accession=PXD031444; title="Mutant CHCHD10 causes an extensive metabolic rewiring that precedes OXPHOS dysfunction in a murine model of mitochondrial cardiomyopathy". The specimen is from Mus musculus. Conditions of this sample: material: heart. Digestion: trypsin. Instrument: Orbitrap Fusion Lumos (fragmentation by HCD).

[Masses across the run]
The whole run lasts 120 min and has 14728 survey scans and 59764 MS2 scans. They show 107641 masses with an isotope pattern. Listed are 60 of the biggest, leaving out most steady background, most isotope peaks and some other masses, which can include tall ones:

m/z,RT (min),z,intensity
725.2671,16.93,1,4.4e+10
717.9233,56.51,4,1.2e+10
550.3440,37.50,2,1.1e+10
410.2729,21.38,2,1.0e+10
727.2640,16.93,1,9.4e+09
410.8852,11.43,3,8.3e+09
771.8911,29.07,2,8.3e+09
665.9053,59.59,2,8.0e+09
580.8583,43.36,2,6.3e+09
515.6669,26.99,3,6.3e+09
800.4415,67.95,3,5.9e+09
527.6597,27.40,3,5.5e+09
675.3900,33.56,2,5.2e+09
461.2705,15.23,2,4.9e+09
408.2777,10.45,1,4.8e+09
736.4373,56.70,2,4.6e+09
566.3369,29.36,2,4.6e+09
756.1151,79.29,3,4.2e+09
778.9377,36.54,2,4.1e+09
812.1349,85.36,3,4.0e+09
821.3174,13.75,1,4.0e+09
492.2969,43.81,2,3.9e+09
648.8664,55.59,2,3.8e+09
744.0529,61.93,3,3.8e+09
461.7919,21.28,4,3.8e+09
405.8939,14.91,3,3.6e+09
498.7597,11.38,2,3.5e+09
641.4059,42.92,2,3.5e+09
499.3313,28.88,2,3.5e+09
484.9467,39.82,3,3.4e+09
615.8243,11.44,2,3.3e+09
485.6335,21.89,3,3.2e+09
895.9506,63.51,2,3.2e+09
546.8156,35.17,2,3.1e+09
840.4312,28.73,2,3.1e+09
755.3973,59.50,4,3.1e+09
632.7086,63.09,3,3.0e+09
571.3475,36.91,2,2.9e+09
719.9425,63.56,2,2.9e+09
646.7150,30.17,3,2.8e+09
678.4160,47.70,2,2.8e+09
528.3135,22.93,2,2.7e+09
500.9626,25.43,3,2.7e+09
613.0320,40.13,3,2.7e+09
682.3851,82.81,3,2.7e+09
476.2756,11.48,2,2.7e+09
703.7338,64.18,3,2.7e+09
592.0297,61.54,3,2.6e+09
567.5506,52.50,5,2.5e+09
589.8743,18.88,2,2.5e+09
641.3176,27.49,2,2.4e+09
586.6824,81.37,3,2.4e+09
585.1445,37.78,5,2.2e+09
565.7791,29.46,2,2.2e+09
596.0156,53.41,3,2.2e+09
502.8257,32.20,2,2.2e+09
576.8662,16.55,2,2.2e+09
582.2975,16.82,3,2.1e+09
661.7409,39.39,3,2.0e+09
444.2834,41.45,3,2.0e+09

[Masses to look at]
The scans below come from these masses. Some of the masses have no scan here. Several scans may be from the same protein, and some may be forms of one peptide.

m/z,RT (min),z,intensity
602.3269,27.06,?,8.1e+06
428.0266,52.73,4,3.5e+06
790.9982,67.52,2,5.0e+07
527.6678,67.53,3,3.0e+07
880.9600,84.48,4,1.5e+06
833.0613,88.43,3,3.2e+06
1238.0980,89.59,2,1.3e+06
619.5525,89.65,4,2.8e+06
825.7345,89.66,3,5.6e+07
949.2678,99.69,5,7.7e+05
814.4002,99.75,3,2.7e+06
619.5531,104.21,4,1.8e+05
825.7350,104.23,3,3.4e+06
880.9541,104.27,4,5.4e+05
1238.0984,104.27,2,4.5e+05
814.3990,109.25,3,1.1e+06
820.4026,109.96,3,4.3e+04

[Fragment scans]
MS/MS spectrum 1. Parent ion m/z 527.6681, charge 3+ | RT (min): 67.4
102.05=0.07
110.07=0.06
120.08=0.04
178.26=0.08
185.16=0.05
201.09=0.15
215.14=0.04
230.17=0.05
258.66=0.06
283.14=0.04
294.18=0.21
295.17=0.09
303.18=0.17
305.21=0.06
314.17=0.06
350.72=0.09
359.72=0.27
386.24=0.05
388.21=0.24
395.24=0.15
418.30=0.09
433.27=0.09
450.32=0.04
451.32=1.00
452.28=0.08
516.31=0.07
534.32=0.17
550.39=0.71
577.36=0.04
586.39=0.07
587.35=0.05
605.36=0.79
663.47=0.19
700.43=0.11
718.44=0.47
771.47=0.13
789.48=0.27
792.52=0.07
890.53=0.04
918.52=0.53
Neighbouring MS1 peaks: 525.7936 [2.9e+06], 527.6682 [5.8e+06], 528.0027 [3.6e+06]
Fragment assignments:
  102.05 imm. E
  201.09 int. AE
  305.21 whole tag
  314.17 int. LAE
  433.27 b1
  451.32 y1
  516.31 b2-H2O
  534.32 b2
  550.39 y2
  577.36 a3
  587.35 b3-H2O
  605.36 b3
  663.47 y3
  700.43 b4-H2O
  718.44 b4
  771.47 b5-H2O
  789.48 b5
  792.52 y4
  890.53 a6
  918.52 b6
Possible sequences:
1. (+304.21)-QTALAELVK(+304.21) (prob. 99%)
Protein: Albumin (Alb, P07724)

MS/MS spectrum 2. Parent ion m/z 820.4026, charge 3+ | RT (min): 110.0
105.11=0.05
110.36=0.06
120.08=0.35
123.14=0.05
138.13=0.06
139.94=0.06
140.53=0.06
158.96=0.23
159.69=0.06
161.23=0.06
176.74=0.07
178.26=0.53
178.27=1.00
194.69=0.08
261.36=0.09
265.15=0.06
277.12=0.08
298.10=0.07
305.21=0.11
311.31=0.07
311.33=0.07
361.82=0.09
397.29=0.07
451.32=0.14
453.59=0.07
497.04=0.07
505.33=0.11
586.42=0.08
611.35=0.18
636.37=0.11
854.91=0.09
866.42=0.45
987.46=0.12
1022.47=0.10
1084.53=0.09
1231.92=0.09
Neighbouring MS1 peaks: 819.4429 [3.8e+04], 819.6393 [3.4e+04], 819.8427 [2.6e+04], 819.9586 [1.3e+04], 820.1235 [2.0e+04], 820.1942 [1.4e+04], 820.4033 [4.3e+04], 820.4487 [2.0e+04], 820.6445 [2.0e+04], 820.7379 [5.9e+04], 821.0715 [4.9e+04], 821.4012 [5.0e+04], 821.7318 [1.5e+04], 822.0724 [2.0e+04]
Fragment assignments:
  120.08 imm. F
  305.21 whole tag
  451.32 y1
  505.33 b2
  611.35 y2
  636.37 b3
  854.91 y11++
  866.42 b5
  987.46 y5
  1084.53 b7
Possible sequences:
1. (+304.21)-TVMDDFAQFLDTC(+57.02)C(+57.02)K(+304.21) (prob. 99%)
Protein: Albumin (Alb, P07724)

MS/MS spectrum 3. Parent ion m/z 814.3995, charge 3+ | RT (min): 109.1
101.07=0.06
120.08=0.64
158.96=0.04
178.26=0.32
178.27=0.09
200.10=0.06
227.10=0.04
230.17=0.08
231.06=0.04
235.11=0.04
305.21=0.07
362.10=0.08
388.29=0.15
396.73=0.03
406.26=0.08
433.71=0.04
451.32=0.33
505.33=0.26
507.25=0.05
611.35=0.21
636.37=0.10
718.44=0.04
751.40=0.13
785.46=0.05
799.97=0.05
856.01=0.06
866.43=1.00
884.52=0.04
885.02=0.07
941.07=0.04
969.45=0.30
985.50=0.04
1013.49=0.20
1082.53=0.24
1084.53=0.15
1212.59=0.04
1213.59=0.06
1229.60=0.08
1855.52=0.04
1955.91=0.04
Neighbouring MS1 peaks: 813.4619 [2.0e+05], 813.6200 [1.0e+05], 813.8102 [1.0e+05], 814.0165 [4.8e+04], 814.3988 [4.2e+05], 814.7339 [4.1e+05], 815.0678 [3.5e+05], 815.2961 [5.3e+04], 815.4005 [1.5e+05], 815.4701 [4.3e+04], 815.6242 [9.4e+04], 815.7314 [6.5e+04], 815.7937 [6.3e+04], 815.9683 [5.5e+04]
Against scan 2, this peptide measures about 18.01 Da lighter. The peaks in common include that scan's b2, b3, b5, b7, y1 and y2. Shifted by that mass: scan 2's y5 to 969.45.
Fragment assignments:
  101.07 imm. Q
  120.08 imm. F
  200.10 int. AQ
  231.06 int. DD
  305.21 whole tag
  362.10 int. MDD
  406.26 b1
  451.32 y1
  505.33 b2
  611.35 y2
  636.37 b3
  751.40 b4
  866.43 b5
  969.45 y5
  985.50 a6
  1013.49 b6
  1082.53 y6
  1084.53 b7
  1212.59 b8
  1213.59 b8 iso1
  1229.60 y7
Possible sequences:
1. (+304.21)-TVMDDFAQFLD(-18.01)TC(+57.02)C(+57.02)K(+304.21) (prob. 55%)
2. (+304.21)-TVMDDFAQFLDT(-18.01)C(+57.02)C(+57.02)K(+304.21) (prob. 35%)
Protein: Albumin (Alb, P07724)

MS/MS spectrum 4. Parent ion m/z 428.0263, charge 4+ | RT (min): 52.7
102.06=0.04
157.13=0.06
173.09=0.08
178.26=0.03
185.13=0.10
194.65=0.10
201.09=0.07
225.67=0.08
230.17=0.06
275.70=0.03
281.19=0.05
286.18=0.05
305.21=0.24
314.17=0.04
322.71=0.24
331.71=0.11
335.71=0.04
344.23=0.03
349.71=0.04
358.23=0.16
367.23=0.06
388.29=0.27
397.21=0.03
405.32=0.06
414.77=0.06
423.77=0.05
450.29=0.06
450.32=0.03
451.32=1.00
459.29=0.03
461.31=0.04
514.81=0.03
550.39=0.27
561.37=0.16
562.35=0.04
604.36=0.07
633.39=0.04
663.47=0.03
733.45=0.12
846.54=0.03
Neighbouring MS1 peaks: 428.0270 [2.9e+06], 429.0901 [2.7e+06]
Relative to scan 1, the neutral mass is about 128.09 Da heavier. Shared peaks include that scan's y1, y2 and y3. Moved by the same mass: that scan's b1 to 561.37 (b2 here), b3 to 733.45 (b4 here), b4 to 846.54 (b5 here).
Fragment assignments:
  102.06 imm. E
  157.13 int. AL-CO
  173.09 int. TA
  185.13 int. AL
  201.09 int. AE
  275.70 y2++
  281.19 b2++
  286.18 int. TAL
  305.21 whole tag
  314.17 int. LAE
  322.71 b3-H2O++
  331.71 b3++
  358.23 b4-H2O++
  367.23 b4++
  405.32 a1
  414.77 b5-H2O++
  423.77 b5++
  450.29 b6-H2O++
  451.32 y1
  459.29 b6++
  514.81 b7-H2O++
  550.39 y2
  561.37 b2
  663.47 y3
  733.45 b4
  846.54 b5
Possible sequences:
1. K(+304.21)QTALAELVK(+304.21) (prob. 80%)
2. (+304.21)-KQTALAELVK(+304.21) (prob. 15%)
Protein: Albumin (Alb, P07724)

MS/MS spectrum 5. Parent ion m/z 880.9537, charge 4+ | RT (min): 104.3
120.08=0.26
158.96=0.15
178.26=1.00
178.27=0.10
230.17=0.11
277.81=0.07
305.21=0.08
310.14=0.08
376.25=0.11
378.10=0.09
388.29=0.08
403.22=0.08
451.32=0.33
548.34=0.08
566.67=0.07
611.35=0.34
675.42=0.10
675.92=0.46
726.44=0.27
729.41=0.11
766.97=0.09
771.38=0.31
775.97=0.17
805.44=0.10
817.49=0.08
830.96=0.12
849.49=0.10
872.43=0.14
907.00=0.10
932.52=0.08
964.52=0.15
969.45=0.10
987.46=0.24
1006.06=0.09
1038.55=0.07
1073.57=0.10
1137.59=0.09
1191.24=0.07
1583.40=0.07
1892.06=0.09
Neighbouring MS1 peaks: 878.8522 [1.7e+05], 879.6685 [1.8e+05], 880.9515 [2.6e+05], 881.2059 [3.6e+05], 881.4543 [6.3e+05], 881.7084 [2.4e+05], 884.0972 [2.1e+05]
Relative to scan 2, the neutral mass is about 1061.60 Da heavier. The peaks in common include that scan's y1, y2 and y5.
Fragment assignments:
  120.08 imm. F
  305.21 whole tag
  376.25 b1
  378.10 int. M(+15.99)DD
  451.32 y1
  548.34 b3
  611.35 y2
  675.92 b7++
  726.44 b8++
  766.97 b9-H2O++
  771.38 y3
  775.97 b9++
  805.44 b5
  849.49 b10++
  872.43 y4
  907.00 b11++
  964.52 b12++
  969.45 y5-H2O
  987.46 y5
  1073.57 b14++
Possible sequences:
1. (+304.21)-ATAEQLK(+304.21)TVM(+15.99)DDFAQFLDTC(+57.02)C(+57.02)K(+304.21) (prob. 99%)
Protein: Albumin (Alb, P07724)

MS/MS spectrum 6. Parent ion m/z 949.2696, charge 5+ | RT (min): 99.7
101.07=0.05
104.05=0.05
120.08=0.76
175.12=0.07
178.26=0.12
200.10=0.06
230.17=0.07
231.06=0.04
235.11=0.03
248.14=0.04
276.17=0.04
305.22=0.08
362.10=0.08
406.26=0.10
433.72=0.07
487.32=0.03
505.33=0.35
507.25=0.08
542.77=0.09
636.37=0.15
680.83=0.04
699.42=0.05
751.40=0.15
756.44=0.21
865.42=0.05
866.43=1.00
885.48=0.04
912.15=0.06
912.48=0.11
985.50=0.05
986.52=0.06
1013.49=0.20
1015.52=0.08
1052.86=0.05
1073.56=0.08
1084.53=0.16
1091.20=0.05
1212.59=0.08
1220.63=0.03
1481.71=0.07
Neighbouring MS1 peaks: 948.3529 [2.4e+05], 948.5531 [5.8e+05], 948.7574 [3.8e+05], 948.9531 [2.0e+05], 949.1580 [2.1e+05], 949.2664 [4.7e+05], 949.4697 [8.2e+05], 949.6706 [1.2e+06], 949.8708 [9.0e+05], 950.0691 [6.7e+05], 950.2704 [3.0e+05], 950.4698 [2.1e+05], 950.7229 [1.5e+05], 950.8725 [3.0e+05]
Against scan 2, this peptide measures about 2283.13 Da heavier. Shared peaks include that scan's b2, b3, b5 and b7.
Fragment assignments:
  101.07 imm. Q
  104.05 imm. M
  120.08 imm. F
  175.12 y1
  200.10 int. AQ
  231.06 int. DD
  235.11 int. FS
  276.17 y2
  305.22 whole tag
  362.10 int. MDD
  406.26 b1
  487.32 b2-H2O
  505.33 b2
  636.37 b3
  751.40 b4
  866.43 b5
  912.15 y19+++
  912.48 y19+++ iso1
  985.50 y9-NH3
  1013.49 b6
  1084.53 b7
  1212.59 b8
Possible sequences:
1. (+304.21)-TVMDDFAQFLDTC(+57.02)C(+57.02)K(+304.21)AADK(+304.21)DTC(+57.02)FSTEGP(+15.99)NLVTR (prob. 50%)
2. (+304.21)-TVM(+15.99)DDFAQFLDTC(+57.02)C(+57.02)K(+304.21)AADK(+304.21)DTC(+57.02)FSTEGPNLVTR (prob. 40%)
Protein: Albumin (Alb, P07724)

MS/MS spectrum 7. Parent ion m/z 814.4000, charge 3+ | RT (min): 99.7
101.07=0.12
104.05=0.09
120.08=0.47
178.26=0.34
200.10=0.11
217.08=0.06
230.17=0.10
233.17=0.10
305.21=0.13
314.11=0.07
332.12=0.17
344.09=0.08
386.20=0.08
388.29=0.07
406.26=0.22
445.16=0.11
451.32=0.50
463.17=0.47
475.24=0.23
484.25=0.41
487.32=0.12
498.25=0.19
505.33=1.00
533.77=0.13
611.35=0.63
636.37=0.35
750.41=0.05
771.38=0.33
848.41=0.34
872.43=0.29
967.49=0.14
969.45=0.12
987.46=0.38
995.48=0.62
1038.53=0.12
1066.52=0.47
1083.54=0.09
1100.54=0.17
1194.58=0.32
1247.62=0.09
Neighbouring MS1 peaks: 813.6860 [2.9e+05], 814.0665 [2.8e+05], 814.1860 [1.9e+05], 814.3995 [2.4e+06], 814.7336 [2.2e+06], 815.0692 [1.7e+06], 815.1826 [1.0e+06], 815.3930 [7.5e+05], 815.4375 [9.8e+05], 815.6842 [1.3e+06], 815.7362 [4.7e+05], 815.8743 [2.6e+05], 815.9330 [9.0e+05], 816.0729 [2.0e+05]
Fragment assignments:
  101.07 imm. Q
  104.05 imm. M
  120.08 imm. F
  200.10 int. AQ
  217.08 int. DT
  305.21 whole tag
  344.09 int. MDD(-18.01)
  386.20 y3++
  406.26 b1
  451.32 y1
  487.32 b2-H2O
  505.33 b2
  611.35 y2
  636.37 b3
  771.38 y3
  848.41 b5
  872.43 y4
  967.49 a6
  969.45 y5-H2O
  987.46 y5
  995.48 b6
  1038.53 a7
  1066.52 b7
  1100.54 y6
  1194.58 b8
  1247.62 y7
Possible sequences:
1. (+304.21)-TVMDD(-18.01)FAQFLDTC(+57.02)C(+57.02)K(+304.21) (prob. 45%)
2. (+304.21)-TVMD(-18.01)DFAQFLDTC(+57.02)C(+57.02)K(+304.21) (prob. 45%)
Protein: Albumin (Alb, P07724)

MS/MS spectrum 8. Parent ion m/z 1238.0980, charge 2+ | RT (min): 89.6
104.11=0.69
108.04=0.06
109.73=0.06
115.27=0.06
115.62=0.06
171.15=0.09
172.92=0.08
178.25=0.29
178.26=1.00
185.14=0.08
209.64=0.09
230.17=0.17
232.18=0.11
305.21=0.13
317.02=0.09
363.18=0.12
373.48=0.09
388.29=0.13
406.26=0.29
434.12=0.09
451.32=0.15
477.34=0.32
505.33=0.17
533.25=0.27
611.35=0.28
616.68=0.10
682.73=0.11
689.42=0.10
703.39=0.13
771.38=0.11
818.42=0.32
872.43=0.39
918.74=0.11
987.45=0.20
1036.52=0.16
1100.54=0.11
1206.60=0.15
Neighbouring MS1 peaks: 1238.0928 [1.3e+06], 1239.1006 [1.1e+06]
Against scan 2, the neutral mass is about 16.00 Da heavier. Shared peaks include scan 2's b2, y1 and y2.
Fragment assignments:
  305.21 whole tag
  406.26 b1
  451.32 y1
  477.34 a2
  505.33 b2
  611.35 y2
  703.39 b4-CH4SO
  771.38 y3
  818.42 b5-CH4SO
  872.43 y4
  1036.52 b7-CH4SO
Possible sequences:
1. (+304.21)-TVM(+15.99)DDFAQFLDTC(+57.02)C(+57.02)K(+304.21) (prob. 99%)
Protein: Albumin (Alb, P07724)

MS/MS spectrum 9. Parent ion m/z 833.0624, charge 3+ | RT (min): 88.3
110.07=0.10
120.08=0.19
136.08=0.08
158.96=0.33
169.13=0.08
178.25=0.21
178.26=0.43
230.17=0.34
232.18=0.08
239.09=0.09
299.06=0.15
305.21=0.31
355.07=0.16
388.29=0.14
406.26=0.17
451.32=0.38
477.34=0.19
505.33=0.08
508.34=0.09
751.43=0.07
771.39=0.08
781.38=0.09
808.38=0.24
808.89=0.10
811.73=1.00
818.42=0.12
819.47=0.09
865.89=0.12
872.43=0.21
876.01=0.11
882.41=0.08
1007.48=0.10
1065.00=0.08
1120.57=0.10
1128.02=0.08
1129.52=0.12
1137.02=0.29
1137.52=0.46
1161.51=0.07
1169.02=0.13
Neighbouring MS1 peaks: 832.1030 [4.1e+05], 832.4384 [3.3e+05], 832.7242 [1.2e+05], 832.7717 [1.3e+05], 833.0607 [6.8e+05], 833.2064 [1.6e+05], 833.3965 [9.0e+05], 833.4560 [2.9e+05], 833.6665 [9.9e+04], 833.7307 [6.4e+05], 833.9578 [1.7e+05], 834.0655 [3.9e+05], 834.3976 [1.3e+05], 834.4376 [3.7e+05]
Relative to scan 8, this peptide measures about 21.98 Da heavier. Shared peaks include scan 8's b1, b2, y1 and y4.
Fragment assignments:
  120.08 imm. F
  305.21 whole tag
  406.26 b1
  451.32 y1
  477.34 a2
  505.33 b2
  808.38 y10++
  811.73 precursor-CH4SO+++
  818.42 b5-CH4SO
  865.89 y11++
  872.43 y4
  882.41 b5
Possible sequences:
1. (+304.21)-TVM(+15.99)DDFAQFLDTC(+57.02)C(+57.02)K(+304.21) and a sodium ion in place of a proton (+21.982 Da), position not fixed by the fragments (prob. 90%)
Protein: Albumin (Alb, P07724)

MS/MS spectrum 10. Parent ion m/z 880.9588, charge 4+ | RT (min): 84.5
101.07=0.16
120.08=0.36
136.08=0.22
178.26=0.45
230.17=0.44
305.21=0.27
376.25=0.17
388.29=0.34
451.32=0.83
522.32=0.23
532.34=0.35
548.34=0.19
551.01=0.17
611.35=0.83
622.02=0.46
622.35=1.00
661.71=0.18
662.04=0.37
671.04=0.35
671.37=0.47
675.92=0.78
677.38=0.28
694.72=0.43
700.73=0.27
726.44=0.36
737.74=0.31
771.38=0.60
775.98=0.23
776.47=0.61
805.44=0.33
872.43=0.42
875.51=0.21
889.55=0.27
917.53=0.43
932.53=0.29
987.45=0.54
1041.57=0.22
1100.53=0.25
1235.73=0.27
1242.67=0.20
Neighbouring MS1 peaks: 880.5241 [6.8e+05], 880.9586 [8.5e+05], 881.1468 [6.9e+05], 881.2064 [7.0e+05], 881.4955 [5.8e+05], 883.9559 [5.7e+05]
The same precursor as scan 5, but 20 min earlier. Shared peaks include scan 5's b7++, b8++, b9++, y1, y2, y3, y4 and y5.
Fragment assignments:
  101.07 imm. Q
  120.08 imm. F
  305.21 whole tag
  376.25 b1
  451.32 y1
  548.34 b3
  611.35 y2
  675.92 b7++
  677.38 b4
  726.44 b8++
  771.38 y3
  775.98 b9++
  805.44 b5
  872.43 y4
  987.45 y5
  1100.53 y6
Possible sequences:
1. (+304.21)-ATAEQLK(+304.21)TVM(+15.99)DDFAQFLDTC(+57.02)C(+57.02)K(+304.21) (prob. 99%)
Protein: Albumin (Alb, P07724)

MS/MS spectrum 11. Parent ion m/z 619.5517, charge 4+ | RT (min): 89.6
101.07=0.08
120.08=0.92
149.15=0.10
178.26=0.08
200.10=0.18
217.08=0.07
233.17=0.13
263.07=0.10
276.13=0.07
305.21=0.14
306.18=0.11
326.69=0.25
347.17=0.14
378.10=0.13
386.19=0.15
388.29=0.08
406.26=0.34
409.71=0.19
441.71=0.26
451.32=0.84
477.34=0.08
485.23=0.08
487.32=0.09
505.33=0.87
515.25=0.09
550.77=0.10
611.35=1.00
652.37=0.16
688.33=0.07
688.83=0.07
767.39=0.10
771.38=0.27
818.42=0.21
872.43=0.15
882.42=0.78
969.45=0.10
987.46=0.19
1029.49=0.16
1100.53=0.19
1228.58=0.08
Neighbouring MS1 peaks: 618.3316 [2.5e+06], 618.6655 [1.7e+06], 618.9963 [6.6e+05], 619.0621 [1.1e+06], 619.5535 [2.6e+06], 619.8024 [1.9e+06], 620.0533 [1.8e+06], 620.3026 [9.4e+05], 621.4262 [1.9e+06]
Same neutral mass as scan 8, at another charge and at about the same time. The peaks in common include scan 8's b1, b2, y1, y2, y3 and y4.
Fragment assignments:
  101.07 imm. Q
  120.08 imm. F
  200.10 int. AQ
  217.08 int. DT
  263.07 int. M(+15.99)D
  276.13 int. QF
  305.21 whole tag
  306.18 y2++
  347.17 int. FAQ
  378.10 int. M(+15.99)DD
  386.19 y3++
  406.26 b1
  451.32 y1
  477.34 a2
  485.23 y5-H2O++
  487.32 b2-H2O
  505.33 b2
  611.35 y2
  652.37 b3
  688.33 y8++
  688.83 y8++ iso1
  767.39 b4
  771.38 y3
  818.42 b5-CH4SO
  872.43 y4
  882.42 b5
  969.45 y5-H2O
  987.46 y5
  1029.49 b6
  1100.53 b7
  1228.58 b8
Possible sequences:
1. (+304.21)-TVM(+15.99)DDFAQFLDTC(+57.02)C(+57.02)K(+304.21) (prob. 99%)
Protein: Albumin (Alb, P07724)

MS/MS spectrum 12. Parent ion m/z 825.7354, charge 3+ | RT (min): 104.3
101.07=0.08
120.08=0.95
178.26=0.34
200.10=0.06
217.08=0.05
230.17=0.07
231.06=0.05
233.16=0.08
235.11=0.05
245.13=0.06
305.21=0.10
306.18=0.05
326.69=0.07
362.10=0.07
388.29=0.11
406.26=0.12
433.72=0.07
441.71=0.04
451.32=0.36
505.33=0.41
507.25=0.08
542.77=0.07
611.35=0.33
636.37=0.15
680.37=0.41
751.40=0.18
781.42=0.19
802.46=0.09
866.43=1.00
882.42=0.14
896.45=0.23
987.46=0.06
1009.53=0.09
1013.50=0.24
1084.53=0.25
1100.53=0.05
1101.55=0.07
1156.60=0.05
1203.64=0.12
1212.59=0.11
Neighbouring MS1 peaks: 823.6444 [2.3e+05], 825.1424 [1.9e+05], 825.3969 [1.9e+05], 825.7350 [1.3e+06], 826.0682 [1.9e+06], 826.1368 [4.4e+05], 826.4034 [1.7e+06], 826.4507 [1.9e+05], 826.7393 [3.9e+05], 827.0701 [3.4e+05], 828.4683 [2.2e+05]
Same neutral mass as scan 8, at another charge, but 15 min later. The peaks in common include that scan's b1, b2, y1 and y2.
Fragment assignments:
  101.07 imm. Q
  120.08 imm. F
  305.21 whole tag
  306.18 y2++
  406.26 b1
  451.32 y1
  505.33 b2
  611.35 y2
  882.42 b5
  987.46 y5
  1100.53 b7
  1101.55 b7 iso1
Possible sequences:
1. (+304.21)-TVM(+15.99)DDFAQFLDTC(+57.02)C(+57.02)K(+304.21) (prob. 99%)
Protein: Albumin (Alb, P07724)

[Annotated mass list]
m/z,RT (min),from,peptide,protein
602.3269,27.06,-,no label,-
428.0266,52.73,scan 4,K(+304.21)QTALAELVK(+304.21) (site uncertain),Alb
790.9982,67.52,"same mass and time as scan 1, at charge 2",(+304.21)-QTALAELVK(+304.21),Alb
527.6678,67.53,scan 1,(+304.21)-QTALAELVK(+304.21),Alb
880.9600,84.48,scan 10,(+304.21)-ATAEQLK(+304.21)TVM(+15.99)DDFAQFLDTC(+57.02)C(+57.02)K(+304.21),Alb
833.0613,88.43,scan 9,(+304.21)-TVM(+15.99)DDFAQFLDTC(+57.02)C(+57.02)K(+304.21) with a sodium ion in place of a proton (+21.982 Da) (unlocalised),Alb
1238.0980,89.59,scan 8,(+304.21)-TVM(+15.99)DDFAQFLDTC(+57.02)C(+57.02)K(+304.21),Alb
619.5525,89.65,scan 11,(+304.21)-TVM(+15.99)DDFAQFLDTC(+57.02)C(+57.02)K(+304.21),Alb
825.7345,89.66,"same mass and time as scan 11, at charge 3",(+304.21)-TVM(+15.99)DDFAQFLDTC(+57.02)C(+57.02)K(+304.21),Alb
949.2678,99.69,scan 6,(+304.21)-TVMDDFAQFLDTC(+57.02)C(+57.02)K(+304.21)AADK(+304.21)DTC(+57.02)FSTEGP(+15.99)NLVTR (site uncertain),Alb
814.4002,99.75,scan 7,(+304.21)-TVMDD(-18.01)FAQFLDTC(+57.02)C(+57.02)K(+304.21) (site uncertain),Alb
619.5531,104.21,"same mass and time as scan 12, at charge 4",(+304.21)-TVM(+15.99)DDFAQFLDTC(+57.02)C(+57.02)K(+304.21),Alb
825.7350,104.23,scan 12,(+304.21)-TVM(+15.99)DDFAQFLDTC(+57.02)C(+57.02)K(+304.21),Alb
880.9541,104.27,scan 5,(+304.21)-ATAEQLK(+304.21)TVM(+15.99)DDFAQFLDTC(+57.02)C(+57.02)K(+304.21),Alb
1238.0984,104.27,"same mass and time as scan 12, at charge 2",(+304.21)-TVM(+15.99)DDFAQFLDTC(+57.02)C(+57.02)K(+304.21),Alb
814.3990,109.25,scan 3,(+304.21)-TVMDDFAQFLD(-18.01)TC(+57.02)C(+57.02)K(+304.21) (site uncertain),Alb
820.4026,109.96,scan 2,(+304.21)-TVMDDFAQFLDTC(+57.02)C(+57.02)K(+304.21),Alb

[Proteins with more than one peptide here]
- Scans 1, 2, 3, 4, 5, 6, 7, 8, 9, 10, 11 and 12: 5 peptides of Albumin (Alb, P07724). These scans cover residues 549-558 and 563-602 of its 608 residues.